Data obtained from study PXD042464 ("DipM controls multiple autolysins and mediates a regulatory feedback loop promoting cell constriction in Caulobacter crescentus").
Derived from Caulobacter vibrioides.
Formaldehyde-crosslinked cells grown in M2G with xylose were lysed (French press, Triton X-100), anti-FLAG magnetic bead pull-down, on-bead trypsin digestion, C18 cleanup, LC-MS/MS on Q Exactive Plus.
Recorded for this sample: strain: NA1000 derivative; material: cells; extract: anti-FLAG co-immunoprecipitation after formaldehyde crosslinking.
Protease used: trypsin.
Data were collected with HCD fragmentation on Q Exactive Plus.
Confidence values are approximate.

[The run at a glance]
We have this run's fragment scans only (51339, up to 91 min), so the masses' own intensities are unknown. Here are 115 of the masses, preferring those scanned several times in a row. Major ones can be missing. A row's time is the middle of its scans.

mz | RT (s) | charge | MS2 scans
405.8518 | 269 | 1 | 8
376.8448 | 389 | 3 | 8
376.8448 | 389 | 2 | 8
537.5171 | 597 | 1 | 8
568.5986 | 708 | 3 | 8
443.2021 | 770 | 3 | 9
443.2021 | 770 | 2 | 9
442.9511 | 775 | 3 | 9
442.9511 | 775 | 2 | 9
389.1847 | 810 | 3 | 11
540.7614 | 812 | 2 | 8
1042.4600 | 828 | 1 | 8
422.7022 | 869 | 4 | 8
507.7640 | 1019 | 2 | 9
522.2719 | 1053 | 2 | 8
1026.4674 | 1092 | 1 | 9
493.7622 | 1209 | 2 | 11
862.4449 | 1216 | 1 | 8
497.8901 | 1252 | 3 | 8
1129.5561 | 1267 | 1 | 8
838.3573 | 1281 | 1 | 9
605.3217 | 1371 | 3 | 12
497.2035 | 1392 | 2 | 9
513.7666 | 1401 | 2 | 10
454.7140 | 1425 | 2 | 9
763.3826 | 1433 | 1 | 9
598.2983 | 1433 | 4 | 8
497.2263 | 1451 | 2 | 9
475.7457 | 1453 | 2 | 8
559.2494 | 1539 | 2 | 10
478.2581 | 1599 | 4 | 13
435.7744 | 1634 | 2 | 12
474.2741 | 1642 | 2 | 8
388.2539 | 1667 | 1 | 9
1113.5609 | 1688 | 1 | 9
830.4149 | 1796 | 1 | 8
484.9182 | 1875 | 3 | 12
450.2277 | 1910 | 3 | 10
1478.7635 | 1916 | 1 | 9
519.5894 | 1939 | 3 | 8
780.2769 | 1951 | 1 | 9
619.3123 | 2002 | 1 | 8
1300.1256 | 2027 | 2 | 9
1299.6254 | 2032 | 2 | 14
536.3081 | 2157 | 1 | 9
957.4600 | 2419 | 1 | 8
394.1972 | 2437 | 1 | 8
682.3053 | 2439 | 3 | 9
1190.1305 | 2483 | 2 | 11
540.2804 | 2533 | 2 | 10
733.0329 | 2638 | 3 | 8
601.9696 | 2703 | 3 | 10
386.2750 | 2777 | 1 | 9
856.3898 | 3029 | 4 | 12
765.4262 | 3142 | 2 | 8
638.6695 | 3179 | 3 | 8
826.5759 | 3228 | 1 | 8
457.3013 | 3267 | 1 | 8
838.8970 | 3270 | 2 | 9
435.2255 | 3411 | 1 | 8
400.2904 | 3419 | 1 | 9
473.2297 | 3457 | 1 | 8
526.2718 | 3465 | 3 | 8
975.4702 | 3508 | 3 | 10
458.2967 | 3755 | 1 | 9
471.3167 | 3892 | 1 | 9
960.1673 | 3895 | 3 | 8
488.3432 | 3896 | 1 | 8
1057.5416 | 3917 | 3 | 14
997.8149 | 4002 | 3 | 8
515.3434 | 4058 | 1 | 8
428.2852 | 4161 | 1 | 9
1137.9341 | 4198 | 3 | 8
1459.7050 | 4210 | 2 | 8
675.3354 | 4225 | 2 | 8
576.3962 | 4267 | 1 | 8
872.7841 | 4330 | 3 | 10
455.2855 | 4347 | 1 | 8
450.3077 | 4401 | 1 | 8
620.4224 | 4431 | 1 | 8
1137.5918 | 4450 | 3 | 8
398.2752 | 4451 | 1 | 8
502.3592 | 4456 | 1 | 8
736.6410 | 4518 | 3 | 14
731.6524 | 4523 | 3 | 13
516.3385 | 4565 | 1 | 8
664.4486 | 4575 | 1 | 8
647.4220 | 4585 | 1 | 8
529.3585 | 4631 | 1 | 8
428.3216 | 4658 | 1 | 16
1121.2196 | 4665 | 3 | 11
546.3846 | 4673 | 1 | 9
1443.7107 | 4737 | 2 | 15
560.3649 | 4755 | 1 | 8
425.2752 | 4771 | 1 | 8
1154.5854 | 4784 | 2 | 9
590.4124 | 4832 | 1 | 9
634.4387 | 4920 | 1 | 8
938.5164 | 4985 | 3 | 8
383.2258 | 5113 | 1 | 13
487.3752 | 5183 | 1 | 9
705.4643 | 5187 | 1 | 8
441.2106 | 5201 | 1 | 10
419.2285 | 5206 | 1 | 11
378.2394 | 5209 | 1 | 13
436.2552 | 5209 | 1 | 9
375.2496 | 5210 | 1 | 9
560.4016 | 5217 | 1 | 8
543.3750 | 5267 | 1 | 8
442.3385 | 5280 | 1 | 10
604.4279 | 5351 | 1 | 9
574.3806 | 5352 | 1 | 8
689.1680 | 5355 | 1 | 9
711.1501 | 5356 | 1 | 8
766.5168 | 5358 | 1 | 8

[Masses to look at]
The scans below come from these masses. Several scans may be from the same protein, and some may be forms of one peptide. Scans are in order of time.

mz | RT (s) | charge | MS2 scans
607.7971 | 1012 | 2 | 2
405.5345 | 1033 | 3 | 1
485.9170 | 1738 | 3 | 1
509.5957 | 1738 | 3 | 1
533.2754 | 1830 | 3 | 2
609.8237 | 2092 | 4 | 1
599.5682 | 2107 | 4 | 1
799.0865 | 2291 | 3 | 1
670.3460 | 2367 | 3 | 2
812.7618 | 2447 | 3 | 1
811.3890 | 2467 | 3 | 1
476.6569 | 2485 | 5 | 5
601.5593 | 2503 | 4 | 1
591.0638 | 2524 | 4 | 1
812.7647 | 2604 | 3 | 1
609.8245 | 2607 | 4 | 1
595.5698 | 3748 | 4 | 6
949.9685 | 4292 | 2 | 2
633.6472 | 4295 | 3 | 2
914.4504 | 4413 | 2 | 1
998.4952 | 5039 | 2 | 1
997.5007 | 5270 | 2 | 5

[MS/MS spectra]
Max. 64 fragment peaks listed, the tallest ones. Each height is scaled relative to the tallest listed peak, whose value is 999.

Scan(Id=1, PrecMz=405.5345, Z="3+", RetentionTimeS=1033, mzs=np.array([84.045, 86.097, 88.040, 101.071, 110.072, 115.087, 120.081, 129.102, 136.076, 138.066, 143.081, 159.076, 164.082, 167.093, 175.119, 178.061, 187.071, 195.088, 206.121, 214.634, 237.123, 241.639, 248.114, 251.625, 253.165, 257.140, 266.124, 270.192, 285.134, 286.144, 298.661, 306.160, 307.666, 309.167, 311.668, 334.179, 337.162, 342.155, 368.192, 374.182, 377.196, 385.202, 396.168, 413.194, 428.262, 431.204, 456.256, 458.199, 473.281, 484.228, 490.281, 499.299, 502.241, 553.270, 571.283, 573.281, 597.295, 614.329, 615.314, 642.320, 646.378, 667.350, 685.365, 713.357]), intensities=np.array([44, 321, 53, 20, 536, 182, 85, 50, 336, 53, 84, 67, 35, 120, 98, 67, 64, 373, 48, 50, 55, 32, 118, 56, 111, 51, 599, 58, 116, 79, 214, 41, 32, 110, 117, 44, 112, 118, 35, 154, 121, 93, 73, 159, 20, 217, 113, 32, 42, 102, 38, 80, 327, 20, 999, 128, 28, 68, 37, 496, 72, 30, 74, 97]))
Assigned peaks:
237.12: y2 +FA
374.18: y3 +H
431.20: y4 +G
502.24: y5 +A
251.63: y5 2+
573.28: y6 +A
270.19: b2 +LR
456.26: b4 +DA
571.28: b5 +D
286.14: b5 2+
642.32: b6 +A
713.36: b7 +A
413.19: y4-H2O
253.17: b2-NH3
368.19: b3-NH3
553.27: b5-H2O
428.26: a4
614.33: a6
685.37: a7
115.09: internal AA-CO
143.08: internal AA
159.08: internal DA-CO
167.09: internal GH-CO
187.07: internal DA
195.09: internal GH
257.14: internal HF-CO
266.12: internal AGH
285.13: internal HF
337.16: internal AAGH
342.16: internal GHF
458.20: internal RDAD
86.10: imm(L/I)
88.04: imm(D)
110.07: imm(H)
120.08: imm(F)
Proposed sequence: LRDADAAAGHFA
Estimated probability: 0.99
Could also be: none
From: Soluble lytic murein transglycosylase SdpA (sdpA, A0A0H3C7P1)

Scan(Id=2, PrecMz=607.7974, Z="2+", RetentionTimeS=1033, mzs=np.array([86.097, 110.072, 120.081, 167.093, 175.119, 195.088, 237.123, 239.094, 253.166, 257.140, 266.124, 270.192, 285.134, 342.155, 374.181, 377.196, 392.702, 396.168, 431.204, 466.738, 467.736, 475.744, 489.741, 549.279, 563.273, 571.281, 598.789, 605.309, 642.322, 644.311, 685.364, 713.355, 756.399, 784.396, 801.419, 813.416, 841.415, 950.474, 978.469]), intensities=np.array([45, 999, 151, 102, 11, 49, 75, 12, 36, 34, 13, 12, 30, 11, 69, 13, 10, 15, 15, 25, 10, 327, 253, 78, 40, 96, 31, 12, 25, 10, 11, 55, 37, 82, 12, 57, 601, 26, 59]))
The same neutral mass as scan 1, at another charge and at about the same time. Recurring here: scan 1's b2, b5, b6, b7, y2, y3 and y4.
Assigned peaks:
237.12: y2 +FA
374.18: y3 +H
431.20: y4 +G
644.31: y7 +AAA
270.19: b2 +LR
571.28: b5 +DAD
642.32: b6 +A
713.36: b7 +A
784.40: b8 +A
392.70: b8 2+
841.42: b9 +G
978.47: b10 +H
489.74: b10 2+
563.27: b11 2+ +F
253.17: b2-NH3
685.36: a7
756.40: a8
813.42: a9
950.47: a10
598.79: prec-H2O 2+
167.09: internal GH-CO
195.09: internal GH
257.14: internal HF-CO
266.12: internal AGH
285.13: internal HF
342.16: internal GHF
86.10: imm(L/I)
110.07: imm(H)
120.08: imm(F)
Proposed sequence: LRDADAAAGHFA
Estimated probability: 0.99
Could also be: none
From: Soluble lytic murein transglycosylase SdpA (sdpA, A0A0H3C7P1)

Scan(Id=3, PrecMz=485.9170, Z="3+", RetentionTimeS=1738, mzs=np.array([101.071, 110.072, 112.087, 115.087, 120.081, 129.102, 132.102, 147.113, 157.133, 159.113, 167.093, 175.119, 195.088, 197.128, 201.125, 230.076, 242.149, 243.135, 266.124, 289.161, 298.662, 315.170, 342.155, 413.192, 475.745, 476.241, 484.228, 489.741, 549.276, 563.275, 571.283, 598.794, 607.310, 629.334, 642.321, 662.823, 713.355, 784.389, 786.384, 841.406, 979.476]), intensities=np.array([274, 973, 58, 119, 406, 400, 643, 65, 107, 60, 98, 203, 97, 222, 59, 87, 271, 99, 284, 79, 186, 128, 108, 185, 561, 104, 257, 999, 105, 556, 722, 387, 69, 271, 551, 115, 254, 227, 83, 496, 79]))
Compared with scan 1, this peptide measures about 241.15 Da heavier. The peaks in common include scan 1's b5, b6 and b7.
Assigned peaks:
132.10: y1 +I
571.28: b5
642.32: b6 +A
713.36: b7 +A
784.39: b8 +A
489.74: b10 2+ +GH
563.28: b11 2+ +F
598.79: b12 2+ +A
662.82: b13 2+ +Q
242.15: y2-H2O
243.14: y2-NH3
167.09: internal GH-CO
195.09: internal GH
266.12: internal AGH
342.16: internal GHF
413.19: internal AGHF
484.23: internal HFAQ
101.07: imm(Q)
110.07: imm(H)
112.09: imm(R-NH3)
120.08: imm(F)
Proposed sequence: LRDADAAAGHFAQI
Estimated probability: 0.99
Could also be: none
From: Soluble lytic murein transglycosylase SdpA (sdpA, A0A0H3C7P1)

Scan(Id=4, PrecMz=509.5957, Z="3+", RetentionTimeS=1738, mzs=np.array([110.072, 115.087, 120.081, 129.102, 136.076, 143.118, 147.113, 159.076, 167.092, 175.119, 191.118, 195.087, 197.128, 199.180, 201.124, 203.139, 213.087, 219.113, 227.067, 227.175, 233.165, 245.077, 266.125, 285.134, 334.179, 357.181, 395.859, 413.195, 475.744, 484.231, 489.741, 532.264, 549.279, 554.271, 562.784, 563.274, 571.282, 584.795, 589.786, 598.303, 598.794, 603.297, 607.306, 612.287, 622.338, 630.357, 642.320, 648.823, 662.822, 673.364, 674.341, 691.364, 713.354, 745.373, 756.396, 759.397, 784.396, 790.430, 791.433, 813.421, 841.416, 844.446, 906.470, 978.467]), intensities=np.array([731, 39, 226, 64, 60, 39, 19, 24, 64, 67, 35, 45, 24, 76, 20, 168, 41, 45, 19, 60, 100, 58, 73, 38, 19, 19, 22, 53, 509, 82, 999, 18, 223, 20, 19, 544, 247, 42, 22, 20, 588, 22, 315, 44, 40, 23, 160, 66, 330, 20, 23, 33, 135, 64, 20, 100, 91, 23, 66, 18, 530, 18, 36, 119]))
Compared with scan 3, this peptide measures about 71.04 Da heavier. Shared peaks include that scan's b5, b6, b7, b8, b10 2+, b11 2+, b12 2+ and b13 2+. Shifted by that mass: scan 3's y1 to 203.14 (y2 here).
Assigned peaks:
203.14: y2 +IA
571.28: b5
642.32: b6 +A
713.35: b7 +A
357.18: b7 2+
784.40: b8 +A
841.42: b9 +G
978.47: b10 +H
489.74: b10 2+
563.27: b11 2+ +F
598.79: b12 2+ +A
662.82: b13 2+ +Q
554.27: b11-H2O 2+
589.79: b12-H2O 2+
756.40: a8
813.42: a9
167.09: internal GH-CO
191.12: internal FA-CO
195.09: internal GH
219.11: internal FA
266.13: internal AGH
285.13: internal HF
413.20: internal AGHF
484.23: internal HFAQ
110.07: imm(H)
120.08: imm(F)
Proposed sequence: LRDADAAAGHFAQIA
Estimated probability: 0.99
Could also be: none
From: Soluble lytic murein transglycosylase SdpA (sdpA, A0A0H3C7P1)

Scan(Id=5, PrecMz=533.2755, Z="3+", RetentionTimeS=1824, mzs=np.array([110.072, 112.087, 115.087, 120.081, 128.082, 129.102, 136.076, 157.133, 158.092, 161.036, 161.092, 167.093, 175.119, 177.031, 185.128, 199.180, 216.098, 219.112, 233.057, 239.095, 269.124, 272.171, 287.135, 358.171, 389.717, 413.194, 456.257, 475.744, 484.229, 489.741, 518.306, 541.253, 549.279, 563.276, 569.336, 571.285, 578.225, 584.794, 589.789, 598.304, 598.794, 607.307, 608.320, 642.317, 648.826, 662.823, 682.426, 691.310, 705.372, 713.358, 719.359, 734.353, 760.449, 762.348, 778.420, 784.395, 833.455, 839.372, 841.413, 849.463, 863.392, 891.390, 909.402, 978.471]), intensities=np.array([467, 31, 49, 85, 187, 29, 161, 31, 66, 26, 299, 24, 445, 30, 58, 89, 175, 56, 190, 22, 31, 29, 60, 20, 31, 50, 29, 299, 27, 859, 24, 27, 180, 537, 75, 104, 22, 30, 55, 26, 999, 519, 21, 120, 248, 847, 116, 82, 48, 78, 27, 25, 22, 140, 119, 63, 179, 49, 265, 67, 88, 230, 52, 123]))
Against scan 4, the neutral mass is about 71.04 Da heavier. Shared peaks include scan 4's b7, b8, b9, b10, b10 2+, b11 2+, b12 2+ and b13 2+.
Assigned peaks:
161.09: y2 +AA
607.31: y13 2+
456.26: b4
571.29: b5 +D
642.32: b6 +A
713.36: b7 +A
784.40: b8 +A
841.41: b9 +G
978.47: b10 +H
489.74: b10 2+
563.28: b11 2+ +F
598.79: b12 2+ +A
662.82: b13 2+ +Q
719.36: b14 2+ +I
734.35: y15-NH3 2+
589.79: b12-H2O 2+
157.13: internal IA-CO
185.13: internal IA
219.11: internal FA
413.19: internal AGHF
484.23: internal HFAQ
110.07: imm(H)
112.09: imm(R-NH3)
120.08: imm(F)
Proposed sequence: LRDADAAAGHFAQIAA
Estimated probability: 0.99
Could also be: none
From: Soluble lytic murein transglycosylase SdpA (sdpA, A0A0H3C7P1)

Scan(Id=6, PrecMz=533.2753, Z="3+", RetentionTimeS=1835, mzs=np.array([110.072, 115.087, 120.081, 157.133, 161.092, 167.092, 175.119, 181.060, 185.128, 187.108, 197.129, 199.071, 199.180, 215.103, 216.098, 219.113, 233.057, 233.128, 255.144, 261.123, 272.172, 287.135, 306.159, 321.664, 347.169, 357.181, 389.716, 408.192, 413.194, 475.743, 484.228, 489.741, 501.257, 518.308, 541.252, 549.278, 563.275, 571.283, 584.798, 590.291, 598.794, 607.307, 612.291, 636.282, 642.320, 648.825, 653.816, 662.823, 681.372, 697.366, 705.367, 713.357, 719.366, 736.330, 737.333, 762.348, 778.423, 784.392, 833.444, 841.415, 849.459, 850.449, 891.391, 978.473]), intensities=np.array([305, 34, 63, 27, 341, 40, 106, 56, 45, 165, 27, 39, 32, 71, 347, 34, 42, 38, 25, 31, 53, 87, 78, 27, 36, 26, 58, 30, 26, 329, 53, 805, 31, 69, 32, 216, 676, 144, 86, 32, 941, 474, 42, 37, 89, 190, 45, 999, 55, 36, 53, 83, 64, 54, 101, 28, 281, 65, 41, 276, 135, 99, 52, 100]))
Same precursor as scan 5 and at about the same time. Shared peaks include scan 5's b10, b10 2+, b11 2+, b12 2+, b13 2+, b14 2+, y2 and y13 2+.
Assigned peaks:
161.09: y2 +AA
607.31: y13 2+
571.28: b5
642.32: b6 +A
321.66: b6 2+
713.36: b7 +A
357.18: b7 2+
784.39: b8 +A
841.42: b9 +G
978.47: b10 +H
489.74: b10 2+
563.28: b11 2+ +F
598.79: b12 2+ +A
662.82: b13 2+ +Q
719.37: b14 2+ +I
653.82: b13-H2O 2+
157.13: internal IA-CO
185.13: internal IA
219.11: internal FA
347.17: internal FAQ
413.19: internal AGHF
484.23: internal HFAQ
110.07: imm(H)
120.08: imm(F)
Proposed sequence: LRDADAAAGHFAQIAA
Estimated probability: 0.99
Could also be: none
From: Soluble lytic murein transglycosylase SdpA (sdpA, A0A0H3C7P1)

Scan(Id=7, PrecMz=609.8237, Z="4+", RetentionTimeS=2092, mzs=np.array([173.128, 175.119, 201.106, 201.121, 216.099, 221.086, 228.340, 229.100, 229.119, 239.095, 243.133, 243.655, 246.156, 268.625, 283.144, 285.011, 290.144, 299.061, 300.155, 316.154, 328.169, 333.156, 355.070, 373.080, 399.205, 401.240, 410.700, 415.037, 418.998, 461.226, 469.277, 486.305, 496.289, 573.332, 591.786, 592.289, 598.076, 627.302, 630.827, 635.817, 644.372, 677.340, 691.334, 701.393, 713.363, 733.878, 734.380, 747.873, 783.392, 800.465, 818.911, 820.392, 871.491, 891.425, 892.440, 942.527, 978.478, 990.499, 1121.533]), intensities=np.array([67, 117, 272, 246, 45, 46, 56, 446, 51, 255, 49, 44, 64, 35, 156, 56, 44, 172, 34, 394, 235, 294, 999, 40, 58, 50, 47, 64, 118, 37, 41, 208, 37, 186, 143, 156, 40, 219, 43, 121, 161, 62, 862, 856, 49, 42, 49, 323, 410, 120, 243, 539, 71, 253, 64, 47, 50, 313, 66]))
Assigned peaks:
175.12: y1 +R
486.31: y4 +PIT
243.66: y4 2+
573.33: y5 +S
644.37: y6 +A
701.39: y7 +G
800.47: y8 +V
871.49: y9 +A
942.53: y10 +A
713.36: b7
591.79: b11 2+
627.30: b12 2+ +A
691.33: b13 2+ +Q
461.23: b13 3+
747.87: b14 2+ +I
783.39: b15 2+ +A
818.91: b16 2+ +A
469.28: y4-NH3
216.10: internal GAS
592.29: b11 2+ 13C
Proposed sequence: LRDADAAAGH[Carbamidomethyl]FAQIAAVGASPITR
Estimated probability: 0.50
Could also be: LRDAD[Carbamidomethyl]AAAGHFAQIAAVGASPITR [0.05]; LRD[Carbamidomethyl]ADAAAGHFAQIAAVGASPITR [0.05]
From: Soluble lytic murein transglycosylase SdpA (sdpA, A0A0H3C7P1), if the peptide is right

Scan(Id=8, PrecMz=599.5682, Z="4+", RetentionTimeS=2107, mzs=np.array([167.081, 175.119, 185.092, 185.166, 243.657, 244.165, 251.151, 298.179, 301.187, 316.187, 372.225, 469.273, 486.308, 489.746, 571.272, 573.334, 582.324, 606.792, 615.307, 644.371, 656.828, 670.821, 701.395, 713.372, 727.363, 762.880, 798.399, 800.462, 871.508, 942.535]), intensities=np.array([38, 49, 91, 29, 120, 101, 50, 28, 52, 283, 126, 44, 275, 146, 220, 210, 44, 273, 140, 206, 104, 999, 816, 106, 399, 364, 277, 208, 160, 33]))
Assigned peaks: no ion series assigned
Proposed sequence: no peptide assigned

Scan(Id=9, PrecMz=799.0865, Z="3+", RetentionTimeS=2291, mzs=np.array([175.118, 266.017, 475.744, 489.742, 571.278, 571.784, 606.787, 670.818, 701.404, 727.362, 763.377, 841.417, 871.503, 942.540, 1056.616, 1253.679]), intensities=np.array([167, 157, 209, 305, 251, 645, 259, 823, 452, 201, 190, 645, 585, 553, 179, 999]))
Assigned peaks: no ion series assigned
Proposed sequence: not identified

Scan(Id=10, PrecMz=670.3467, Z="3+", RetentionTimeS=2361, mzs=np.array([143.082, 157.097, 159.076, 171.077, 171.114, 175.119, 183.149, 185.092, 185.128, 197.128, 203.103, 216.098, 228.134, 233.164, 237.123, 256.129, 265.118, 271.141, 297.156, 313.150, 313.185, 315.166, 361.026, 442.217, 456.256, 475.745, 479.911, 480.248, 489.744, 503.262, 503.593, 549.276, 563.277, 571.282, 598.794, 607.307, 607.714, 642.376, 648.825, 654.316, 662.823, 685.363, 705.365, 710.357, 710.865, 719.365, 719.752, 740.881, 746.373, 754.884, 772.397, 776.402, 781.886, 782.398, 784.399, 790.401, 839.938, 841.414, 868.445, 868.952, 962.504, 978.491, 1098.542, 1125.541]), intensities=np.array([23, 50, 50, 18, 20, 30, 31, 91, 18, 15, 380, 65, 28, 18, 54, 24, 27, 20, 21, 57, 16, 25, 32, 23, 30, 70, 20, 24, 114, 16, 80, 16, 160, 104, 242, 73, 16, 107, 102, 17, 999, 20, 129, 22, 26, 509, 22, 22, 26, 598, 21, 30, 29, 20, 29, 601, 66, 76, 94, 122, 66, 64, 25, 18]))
Against scan 5, this peptide measures about 411.21 Da heavier. The peaks in common include that scan's b5, b8, b9, b10 2+, b11 2+, b12 2+, b13 2+ and b14 2+.
Assigned peaks:
203.10: y2 +SP
456.26: b4
571.28: b5 +D
784.40: b8 +AAA
841.41: b9 +G
489.74: b10 2+ +H
1125.54: b11 +F
563.28: b11 2+
598.79: b12 2+ +A
662.82: b13 2+ +Q
719.37: b14 2+ +I
754.88: b15 2+ +A
790.40: b16 2+ +A
839.94: b17 2+ +V
868.45: b18 2+ +G
185.09: y2-H2O
256.13: y3-H2O
313.15: y4-H2O
654.32: b13-NH3 2+
710.36: b14-H2O 2+
746.37: b15-NH3 2+
781.89: b16-NH3 2+
143.08: internal AA
157.10: internal VG
159.08: internal AS
171.11: internal AV
185.13: internal IA
216.10: internal GAS
228.13: internal AVG
271.14: internal AAAG
313.19: internal AQI
315.17: internal VGAS
710.87: b14-H2O 2+ 13C
868.95: b18 2+ 13C
Proposed sequence: LRDADAAAGHFAQIAAVGASP
Estimated probability: 0.99
Could also be: none
From: Soluble lytic murein transglycosylase SdpA (sdpA, A0A0H3C7P1)

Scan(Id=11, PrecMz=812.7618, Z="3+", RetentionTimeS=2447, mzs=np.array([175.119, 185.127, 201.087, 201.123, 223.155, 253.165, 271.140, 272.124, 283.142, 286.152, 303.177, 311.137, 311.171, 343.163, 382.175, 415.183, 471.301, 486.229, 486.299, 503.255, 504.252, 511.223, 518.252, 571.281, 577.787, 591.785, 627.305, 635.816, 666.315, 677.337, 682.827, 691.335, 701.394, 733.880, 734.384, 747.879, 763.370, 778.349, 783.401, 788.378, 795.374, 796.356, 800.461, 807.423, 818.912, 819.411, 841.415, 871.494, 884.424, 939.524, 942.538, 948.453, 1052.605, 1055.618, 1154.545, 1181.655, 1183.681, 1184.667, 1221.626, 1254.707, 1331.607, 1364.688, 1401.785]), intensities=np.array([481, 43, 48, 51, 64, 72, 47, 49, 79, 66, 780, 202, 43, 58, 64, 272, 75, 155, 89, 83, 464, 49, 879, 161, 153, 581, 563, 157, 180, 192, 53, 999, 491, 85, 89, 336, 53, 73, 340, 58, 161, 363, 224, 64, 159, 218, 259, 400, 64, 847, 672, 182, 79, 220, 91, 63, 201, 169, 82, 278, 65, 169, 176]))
Assigned peaks:
175.12: y1 +R
486.30: y4 +PIT
701.39: y7 +GAS
800.46: y8 +V
871.49: y9 +A
942.54: y10 +A
1055.62: y11 +I
1183.68: y12 +Q
1254.71: y13 +A
1401.79: y14 +F
571.28: b5
841.42: b9
518.25: b10 2+ +H[Carbamidomethyl]
591.79: b11 2+ +F
627.31: b12 2+ +A
691.34: b13 2+ +Q
747.88: b14 2+ +I
783.40: b15 2+ +A
818.91: b16 2+ +A
253.17: b2-NH3
682.83: b13-NH3 2+
185.13: internal IA
271.14: internal AAAG
819.41: b16 2+ 13C
Proposed sequence: LRDADAAAGH[Carbamidomethyl]FAQIAAVGASPITR
Estimated probability: 0.65
Could also be: none
From: Soluble lytic murein transglycosylase SdpA (sdpA, A0A0H3C7P1), if the peptide is right

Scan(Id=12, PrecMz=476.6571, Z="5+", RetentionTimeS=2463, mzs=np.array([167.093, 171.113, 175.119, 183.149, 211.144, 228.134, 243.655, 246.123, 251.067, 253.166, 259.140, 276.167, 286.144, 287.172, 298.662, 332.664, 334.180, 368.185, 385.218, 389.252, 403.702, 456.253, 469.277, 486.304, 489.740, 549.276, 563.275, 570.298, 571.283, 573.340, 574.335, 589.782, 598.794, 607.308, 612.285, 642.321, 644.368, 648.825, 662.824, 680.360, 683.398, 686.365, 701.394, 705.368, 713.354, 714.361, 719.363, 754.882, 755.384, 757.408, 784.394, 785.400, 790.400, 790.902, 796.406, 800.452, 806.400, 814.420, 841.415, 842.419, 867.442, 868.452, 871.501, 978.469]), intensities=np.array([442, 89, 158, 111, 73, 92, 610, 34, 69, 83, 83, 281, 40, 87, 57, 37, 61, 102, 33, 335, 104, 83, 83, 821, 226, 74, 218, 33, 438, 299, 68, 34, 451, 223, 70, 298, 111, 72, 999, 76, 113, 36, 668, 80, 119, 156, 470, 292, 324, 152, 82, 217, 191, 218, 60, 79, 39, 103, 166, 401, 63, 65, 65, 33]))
Against scan 10, the neutral mass is about 370.23 Da heavier. Shared peaks include scan 10's b10 2+, b11 2+, b12 2+, b13 2+, b14 2+, b15 2+, b16 2+ and b18 2+. Shifted by that mass: scan 10's y2 to 573.34 (y5 here).
Assigned peaks:
175.12: y1 +R
276.17: y2 +T
389.25: y3 +I
486.30: y4 +P
243.66: y4 2+
573.34: y5 +S
287.17: y5 2+
644.37: y6 +A
701.39: y7 +G
800.45: y8 +V
871.50: y9 +A
385.22: b3 +LRD
456.25: b4 +A
571.28: b5 +D
286.14: b5 2+
642.32: b6 +A
713.35: b7 +A
784.39: b8 +A
841.42: b9 +G
978.47: b10 +H
489.74: b10 2+
563.28: b11 2+ +F
598.79: b12 2+ +A
662.82: b13 2+ +Q
719.36: b14 2+ +I
754.88: b15 2+ +A
790.40: b16 2+ +A
868.45: b18 2+ +VG
259.14: y2-NH3
469.28: y4-NH3
253.17: b2-NH3
589.78: b12-H2O 2+
171.11: internal AV
183.15: internal PI-CO
211.14: internal PI
228.13: internal AVG
755.38: b15 2+ 13C
790.90: b16 2+ 13C
Proposed sequence: LRDADAAAGHFAQIAAVGASPITR
Estimated probability: 0.99
Could also be: none
From: Soluble lytic murein transglycosylase SdpA (sdpA, A0A0H3C7P1)

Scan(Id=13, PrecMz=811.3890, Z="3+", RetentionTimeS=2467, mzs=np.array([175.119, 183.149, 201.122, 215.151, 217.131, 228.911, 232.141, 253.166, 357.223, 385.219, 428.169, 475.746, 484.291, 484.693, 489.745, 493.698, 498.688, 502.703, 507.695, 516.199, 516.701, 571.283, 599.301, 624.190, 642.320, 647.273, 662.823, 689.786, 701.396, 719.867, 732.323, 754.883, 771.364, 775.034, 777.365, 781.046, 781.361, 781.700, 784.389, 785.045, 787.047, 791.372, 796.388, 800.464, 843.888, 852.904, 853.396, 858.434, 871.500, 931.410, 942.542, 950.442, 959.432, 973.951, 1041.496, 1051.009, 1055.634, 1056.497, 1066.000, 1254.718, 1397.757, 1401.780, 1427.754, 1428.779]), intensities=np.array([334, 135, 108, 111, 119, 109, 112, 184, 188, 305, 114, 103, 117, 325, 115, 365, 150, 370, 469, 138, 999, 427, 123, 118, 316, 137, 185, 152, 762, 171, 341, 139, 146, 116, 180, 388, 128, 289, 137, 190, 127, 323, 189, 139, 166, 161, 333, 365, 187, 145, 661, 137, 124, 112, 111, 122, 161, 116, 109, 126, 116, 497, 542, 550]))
Assigned peaks: no ion series assigned
Proposed sequence: no confident match

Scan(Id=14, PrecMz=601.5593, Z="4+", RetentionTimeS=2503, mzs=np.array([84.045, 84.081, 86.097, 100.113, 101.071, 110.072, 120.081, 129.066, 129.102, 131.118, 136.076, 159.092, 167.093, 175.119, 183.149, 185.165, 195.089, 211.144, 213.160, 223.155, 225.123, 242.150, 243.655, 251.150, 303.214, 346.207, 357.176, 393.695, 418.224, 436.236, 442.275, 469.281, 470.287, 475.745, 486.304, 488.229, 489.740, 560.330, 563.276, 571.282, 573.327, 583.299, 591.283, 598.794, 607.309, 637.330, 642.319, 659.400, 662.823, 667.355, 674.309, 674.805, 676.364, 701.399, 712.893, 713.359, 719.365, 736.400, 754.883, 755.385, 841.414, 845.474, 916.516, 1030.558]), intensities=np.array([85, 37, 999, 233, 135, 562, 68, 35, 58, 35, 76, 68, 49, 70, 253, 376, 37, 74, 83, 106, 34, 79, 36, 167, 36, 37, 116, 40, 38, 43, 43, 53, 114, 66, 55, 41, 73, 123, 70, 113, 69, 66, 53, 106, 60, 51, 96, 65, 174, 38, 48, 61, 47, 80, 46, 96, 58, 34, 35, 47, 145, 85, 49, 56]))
Assigned peaks: no ion series assigned
Proposed sequence: no reliable match

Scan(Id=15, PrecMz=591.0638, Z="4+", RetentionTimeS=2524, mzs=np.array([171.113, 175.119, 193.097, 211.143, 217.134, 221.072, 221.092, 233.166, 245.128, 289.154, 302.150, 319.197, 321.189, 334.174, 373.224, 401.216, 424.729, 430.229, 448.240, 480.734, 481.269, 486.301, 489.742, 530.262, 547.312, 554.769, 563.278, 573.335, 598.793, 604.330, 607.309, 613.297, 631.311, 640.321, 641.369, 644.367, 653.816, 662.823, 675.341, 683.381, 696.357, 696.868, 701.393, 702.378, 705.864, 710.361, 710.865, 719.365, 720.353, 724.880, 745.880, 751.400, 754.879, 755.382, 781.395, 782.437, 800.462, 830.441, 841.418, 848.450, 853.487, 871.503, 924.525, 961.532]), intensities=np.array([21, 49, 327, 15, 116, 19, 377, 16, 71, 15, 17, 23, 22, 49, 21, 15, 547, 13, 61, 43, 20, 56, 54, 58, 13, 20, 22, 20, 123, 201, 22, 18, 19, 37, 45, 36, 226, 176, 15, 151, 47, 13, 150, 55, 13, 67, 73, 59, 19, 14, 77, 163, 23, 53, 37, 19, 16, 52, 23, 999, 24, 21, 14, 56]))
Assigned peaks: no ion series assigned
Proposed sequence: unknown

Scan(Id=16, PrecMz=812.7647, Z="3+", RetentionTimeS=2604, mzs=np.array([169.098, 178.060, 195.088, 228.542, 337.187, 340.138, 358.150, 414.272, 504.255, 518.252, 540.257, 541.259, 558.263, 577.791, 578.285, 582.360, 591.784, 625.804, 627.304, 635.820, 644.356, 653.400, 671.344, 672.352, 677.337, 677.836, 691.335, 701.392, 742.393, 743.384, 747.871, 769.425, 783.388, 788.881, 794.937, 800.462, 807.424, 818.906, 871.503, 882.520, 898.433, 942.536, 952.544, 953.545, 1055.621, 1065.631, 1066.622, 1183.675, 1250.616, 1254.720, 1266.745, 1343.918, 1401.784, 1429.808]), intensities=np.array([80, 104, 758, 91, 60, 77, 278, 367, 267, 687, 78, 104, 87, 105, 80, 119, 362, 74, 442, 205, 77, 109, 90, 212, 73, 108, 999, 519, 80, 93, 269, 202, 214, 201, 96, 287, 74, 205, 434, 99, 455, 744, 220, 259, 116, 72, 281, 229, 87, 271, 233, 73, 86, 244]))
Assigned peaks:
701.39: y7
800.46: y8 +V
871.50: y9 +A
942.54: y10 +A
1055.62: y11 +I
1183.68: y12 +Q
1254.72: y13 +A
1401.78: y14 +F
898.43: b9
518.25: b10 2+ +H
591.78: b11 2+ +F
627.30: b12 2+ +A
691.34: b13 2+ +Q
747.87: b14 2+ +I
783.39: b15 2+ +A
818.91: b16 2+ +A
195.09: internal GH
Proposed sequence: LRDAD[Carbamidomethyl]AAAGHFAQIAAVGASPITR
Estimated probability: 0.15
Could also be: LRD[Carbamidomethyl]ADAAAGHFAQIAAVGASPITR [0.15]
From: Soluble lytic murein transglycosylase SdpA (sdpA, A0A0H3C7P1), if the peptide is right

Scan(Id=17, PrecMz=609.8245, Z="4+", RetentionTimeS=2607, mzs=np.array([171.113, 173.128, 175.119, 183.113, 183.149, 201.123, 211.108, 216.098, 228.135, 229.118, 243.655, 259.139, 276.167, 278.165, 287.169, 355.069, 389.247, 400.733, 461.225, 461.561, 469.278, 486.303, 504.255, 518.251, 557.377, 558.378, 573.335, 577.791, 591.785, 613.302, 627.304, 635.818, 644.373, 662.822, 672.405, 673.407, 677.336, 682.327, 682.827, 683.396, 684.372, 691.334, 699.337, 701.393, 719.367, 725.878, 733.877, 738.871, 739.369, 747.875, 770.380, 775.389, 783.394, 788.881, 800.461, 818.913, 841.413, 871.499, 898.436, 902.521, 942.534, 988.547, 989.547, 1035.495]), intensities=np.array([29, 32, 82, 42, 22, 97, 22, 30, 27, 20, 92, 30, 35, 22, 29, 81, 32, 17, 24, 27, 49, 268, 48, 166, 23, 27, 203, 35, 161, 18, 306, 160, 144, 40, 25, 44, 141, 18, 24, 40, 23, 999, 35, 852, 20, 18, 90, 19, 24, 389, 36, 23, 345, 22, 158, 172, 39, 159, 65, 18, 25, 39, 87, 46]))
Assigned peaks:
175.12: y1 +R
276.17: y2 +T
389.25: y3 +I
486.30: y4 +P
243.66: y4 2+
573.34: y5 +S
287.17: y5 2+
644.37: y6 +A
701.39: y7 +G
800.46: y8 +V
400.73: y8 2+
871.50: y9 +A
942.53: y10 +A
171.11: b1 +[Carbamidomethyl]-L
699.34: b6
770.38: b7 +A
841.41: b8 +A
898.44: b9 +G
1035.50: b10 +H
518.25: b10 2+
591.79: b11 2+ +F
627.30: b12 2+ +A
691.33: b13 2+ +Q
461.23: b13 3+
747.88: b14 2+ +I
783.39: b15 2+ +A
818.91: b16 2+ +A
259.14: y2-NH3
469.28: y4-NH3
278.17: y5-H2O 2+
684.37: y7-NH3
738.87: b14-H2O 2+
739.37: b14-NH3 2+
216.10: internal GAS
228.14: internal AVG
461.56: b13 3+ 13C
Proposed sequence: [Carbamidomethyl]-LRDADAAAGHFAQIAAVGASPITR
Estimated probability: 0.45
Could also be: LRDAD[Carbamidomethyl]AAAGHFAQIAAVGASPITR [0.20]; LRD[Carbamidomethyl]ADAAAGHFAQIAAVGASPITR [0.15]
From: Soluble lytic murein transglycosylase SdpA (sdpA, A0A0H3C7P1), if the peptide is right

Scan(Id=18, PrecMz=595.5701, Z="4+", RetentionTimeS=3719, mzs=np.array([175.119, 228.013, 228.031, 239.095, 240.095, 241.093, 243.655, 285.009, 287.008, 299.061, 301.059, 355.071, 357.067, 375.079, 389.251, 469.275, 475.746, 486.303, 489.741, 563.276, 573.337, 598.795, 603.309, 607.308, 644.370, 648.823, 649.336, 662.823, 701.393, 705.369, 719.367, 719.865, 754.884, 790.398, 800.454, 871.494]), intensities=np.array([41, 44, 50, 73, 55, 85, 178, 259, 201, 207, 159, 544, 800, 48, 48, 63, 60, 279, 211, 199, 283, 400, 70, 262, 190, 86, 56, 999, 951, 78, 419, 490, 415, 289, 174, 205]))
The same neutral mass as scan 12, at another charge, but 21 min later. Recurring here: scan 12's y3, y4, y4 2+, y5, y6, y7, y8 and y9.
Assigned peaks:
175.12: y1 +R
389.25: y3 +IT
486.30: y4 +P
243.66: y4 2+
573.34: y5 +S
644.37: y6 +A
701.39: y7 +G
800.45: y8 +V
871.49: y9 +A
489.74: b10 2+
563.28: b11 2+ +F
598.80: b12 2+ +A
662.82: b13 2+ +Q
719.37: b14 2+ +I
754.88: b15 2+ +A
790.40: b16 2+ +A
469.28: y4-NH3
719.87: b14 2+ 13C
Proposed sequence: LRDADAAAGHFAQIAAVGASPITR
Estimated probability: 0.99
Could also be: none
From: Soluble lytic murein transglycosylase SdpA (sdpA, A0A0H3C7P1)

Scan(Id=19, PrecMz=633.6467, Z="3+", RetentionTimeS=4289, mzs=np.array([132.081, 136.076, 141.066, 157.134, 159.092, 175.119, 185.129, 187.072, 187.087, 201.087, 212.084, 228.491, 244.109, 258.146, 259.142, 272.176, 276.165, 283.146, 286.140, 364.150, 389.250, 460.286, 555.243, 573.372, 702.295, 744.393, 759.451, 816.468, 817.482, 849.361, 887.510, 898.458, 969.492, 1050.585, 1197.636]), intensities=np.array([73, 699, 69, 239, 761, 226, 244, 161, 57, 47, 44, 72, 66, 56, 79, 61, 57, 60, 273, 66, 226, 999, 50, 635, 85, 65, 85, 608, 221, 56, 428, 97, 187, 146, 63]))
Assigned peaks:
175.12: y1 +R
276.17: y2 +T
389.25: y3 +L
460.29: y4 +A
573.37: y5 +I
759.45: y6 +W
816.47: y7 +G
887.51: y8 +A
1197.64: y10 +FY
187.07: b2 +AD
286.14: b3 +V
702.30: b7
849.36: b8 +F
259.14: y2-NH3
555.24: b6-H2O
258.15: a3
157.13: internal IA-CO
185.13: internal IA
201.09: internal AE
244.11: internal GW
364.15: internal SEF
136.08: imm(Y)
159.09: imm(W)
Proposed sequence: ADVAESEFYAGWIALTR
Estimated probability: 0.99
Could also be: none
From: Soluble lytic murein transglycosylase SdpA (sdpA, A0A0H3C7P1)

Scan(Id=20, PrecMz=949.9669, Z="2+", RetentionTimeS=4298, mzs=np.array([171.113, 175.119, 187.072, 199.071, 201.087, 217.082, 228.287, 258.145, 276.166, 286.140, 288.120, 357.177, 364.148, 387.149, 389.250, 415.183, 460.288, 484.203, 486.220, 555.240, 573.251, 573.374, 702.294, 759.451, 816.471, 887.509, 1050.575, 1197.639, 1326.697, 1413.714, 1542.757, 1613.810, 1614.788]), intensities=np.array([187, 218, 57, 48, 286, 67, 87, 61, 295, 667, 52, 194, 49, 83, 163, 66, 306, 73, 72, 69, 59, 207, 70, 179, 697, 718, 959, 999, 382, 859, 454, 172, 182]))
Same neutral mass as scan 19, in a different charge state and at about the same time. Shared peaks include scan 19's y2, y3, y4, y5, y6, y7, y8 and y10.
Assigned peaks:
175.12: y1 +R
276.17: y2 +T
389.25: y3 +L
460.29: y4 +A
573.37: y5 +I
759.45: y6 +W
816.47: y7 +G
887.51: y8 +A
1050.58: y9 +Y
1197.64: y10 +F
1326.70: y11 +E
1413.71: y12 +S
1542.76: y13 +E
1613.81: y14 +A
187.07: b2 +AD
286.14: b3 +V
357.18: b4 +A
486.22: b5 +E
573.25: b6 +S
702.29: b7 +E
555.24: b6-H2O
258.15: a3
171.11: internal VA
199.07: internal ES-H2O
201.09: internal AE
217.08: internal ES
288.12: internal AES
364.15: internal SEF
415.18: internal DVAE
Proposed sequence: ADVAESEFYAGWIALTR
Estimated probability: 0.99
Could also be: none
From: Soluble lytic murein transglycosylase SdpA (sdpA, A0A0H3C7P1)

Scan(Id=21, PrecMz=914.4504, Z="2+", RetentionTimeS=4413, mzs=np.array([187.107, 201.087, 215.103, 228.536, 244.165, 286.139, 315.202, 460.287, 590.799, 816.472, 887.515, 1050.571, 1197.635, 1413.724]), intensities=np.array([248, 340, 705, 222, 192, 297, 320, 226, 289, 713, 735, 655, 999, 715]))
Against scan 19, the neutral mass is about 71.03 Da lighter. Recurring here: scan 19's y4, y7, y8 and y10. Moved by the same mass: that scan's b3 to 215.10 (b2 here).
Assigned peaks:
460.29: y4
816.47: y7 +GWI
887.52: y8 +A
1050.57: y9 +Y
1197.64: y10 +F
1413.72: y12 +SE
215.10: b2 +DV
286.14: b3 +A
187.11: a2
201.09: internal AE
Proposed sequence: DVAESEFYAGWIALTR
Estimated probability: 0.99
Could also be: none
From: Soluble lytic murein transglycosylase SdpA (sdpA, A0A0H3C7P1)

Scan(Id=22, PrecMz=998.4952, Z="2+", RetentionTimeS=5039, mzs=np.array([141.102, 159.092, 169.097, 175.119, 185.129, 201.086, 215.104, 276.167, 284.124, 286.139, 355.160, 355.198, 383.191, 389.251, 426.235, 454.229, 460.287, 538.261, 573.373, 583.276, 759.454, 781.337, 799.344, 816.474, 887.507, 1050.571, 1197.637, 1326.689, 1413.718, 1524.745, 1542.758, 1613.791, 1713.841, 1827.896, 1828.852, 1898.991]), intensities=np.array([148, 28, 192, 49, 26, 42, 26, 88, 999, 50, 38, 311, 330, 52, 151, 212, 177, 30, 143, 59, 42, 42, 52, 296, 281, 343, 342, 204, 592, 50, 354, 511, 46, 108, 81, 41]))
Against scan 20, the neutral mass is about 97.06 Da heavier. The peaks in common include scan 20's y7, y8, y9, y10, y11, y12, y13 and y14. Moved by the same mass: scan 20's b2 to 284.12 (b3 here), b3 to 383.19 (b4 here), b4 to 454.23 (b5 here), b5 to 583.28 (b6 here), b7 to 799.34 (b8 here).
Assigned peaks:
175.12: y1 +R
276.17: y2 +T
389.25: y3 +L
460.29: y4 +A
573.37: y5 +I
759.45: y6 +W
816.47: y7 +G
887.51: y8 +A
1050.57: y9 +Y
1197.64: y10 +F
1326.69: y11 +E
1413.72: y12 +S
1542.76: y13 +E
1613.79: y14 +A
1827.90: y16 +DV
169.10: b2 +PA
284.12: b3 +D
383.19: b4 +V
454.23: b5 +A
583.28: b6 +E
799.34: b8 +SE
1524.75: y13-H2O
781.34: b8-H2O
141.10: a2
355.20: a4
426.24: a5
185.13: internal IA
201.09: internal AE
215.10: internal DV
286.14: internal ADV
159.09: imm(W)
Proposed sequence: PADVAESEFYAGWIALTR
Estimated probability: 0.99
Could also be: none
From: Soluble lytic murein transglycosylase SdpA (sdpA, A0A0H3C7P1)

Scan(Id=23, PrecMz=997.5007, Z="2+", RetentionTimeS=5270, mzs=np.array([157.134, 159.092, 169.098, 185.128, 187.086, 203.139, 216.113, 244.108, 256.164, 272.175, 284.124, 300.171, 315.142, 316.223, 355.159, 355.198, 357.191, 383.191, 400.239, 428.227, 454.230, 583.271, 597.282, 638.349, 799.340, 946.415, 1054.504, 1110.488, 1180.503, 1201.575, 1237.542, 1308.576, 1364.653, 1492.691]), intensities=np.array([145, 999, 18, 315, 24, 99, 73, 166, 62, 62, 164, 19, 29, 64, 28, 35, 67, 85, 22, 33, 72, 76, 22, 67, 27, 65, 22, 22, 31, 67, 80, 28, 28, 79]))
Assigned peaks:
203.14: y2 +AL
316.22: y3 +I
185.13: b2 +AL
256.16: b3 +A
638.35: b7
1054.50: b11
1201.58: b12 +F
1492.69: b15 +YAG
157.13: a2
169.10: internal AP
216.11: internal GW-CO
244.11: internal GW
272.18: internal WI-CO
284.12: internal PAD
300.17: internal WI
315.14: internal AGW
355.16: internal APAD
357.19: internal GWI
383.19: internal PADV
428.23: internal AGWI
454.23: internal PADVA
583.27: internal PADVAE
159.09: imm(W)
Proposed sequence: ALAPADVAESEFYAGWIAL
Estimated probability: 0.99
Could also be: none
From: Soluble lytic murein transglycosylase SdpA (sdpA, A0A0H3C7P1)

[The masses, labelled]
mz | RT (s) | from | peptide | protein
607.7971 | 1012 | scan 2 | LRDADAAAGHFA | sdpA
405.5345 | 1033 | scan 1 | LRDADAAAGHFA | sdpA
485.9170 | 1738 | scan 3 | LRDADAAAGHFAQI | sdpA
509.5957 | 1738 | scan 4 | LRDADAAAGHFAQIA | sdpA
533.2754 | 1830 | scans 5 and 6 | LRDADAAAGHFAQIAA | sdpA
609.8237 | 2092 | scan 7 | LRDADAAAGH[Carbamidomethyl]FAQIAAVGASPITR (uncertain) | sdpA, if the peptide is right
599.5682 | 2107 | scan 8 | not assigned | -
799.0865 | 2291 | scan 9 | not assigned | -
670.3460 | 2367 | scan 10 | LRDADAAAGHFAQIAAVGASP | sdpA
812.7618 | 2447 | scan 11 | LRDADAAAGH[Carbamidomethyl]FAQIAAVGASPITR (uncertain) | sdpA, if the peptide is right
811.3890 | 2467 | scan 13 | not assigned | -
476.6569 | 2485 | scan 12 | LRDADAAAGHFAQIAAVGASPITR | sdpA
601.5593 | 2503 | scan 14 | not assigned | -
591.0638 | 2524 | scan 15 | not assigned | -
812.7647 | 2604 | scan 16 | LRDAD[Carbamidomethyl]AAAGHFAQIAAVGASPITR (only a guess) | sdpA, if the peptide is right
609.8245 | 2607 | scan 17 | [Carbamidomethyl]-LRDADAAAGHFAQIAAVGASPITR (only a guess) | sdpA, if the peptide is right
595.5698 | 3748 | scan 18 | LRDADAAAGHFAQIAAVGASPITR | sdpA
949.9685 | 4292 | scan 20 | ADVAESEFYAGWIALTR | sdpA
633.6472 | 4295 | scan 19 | ADVAESEFYAGWIALTR | sdpA
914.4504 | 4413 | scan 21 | DVAESEFYAGWIALTR | sdpA
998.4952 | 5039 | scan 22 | PADVAESEFYAGWIALTR | sdpA
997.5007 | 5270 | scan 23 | ALAPADVAESEFYAGWIAL | sdpA

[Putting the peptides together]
- Scans 1, 2, 3, 4, 5, 6, 10, 12, 18, 19, 20, 21, 22 and 23: 10 peptides of Soluble lytic murein transglycosylase SdpA (sdpA, A0A0H3C7P1). These scans cover residues 332-376 of its 699 residues. Scans 7, 11, 16 and 17 may belong here too.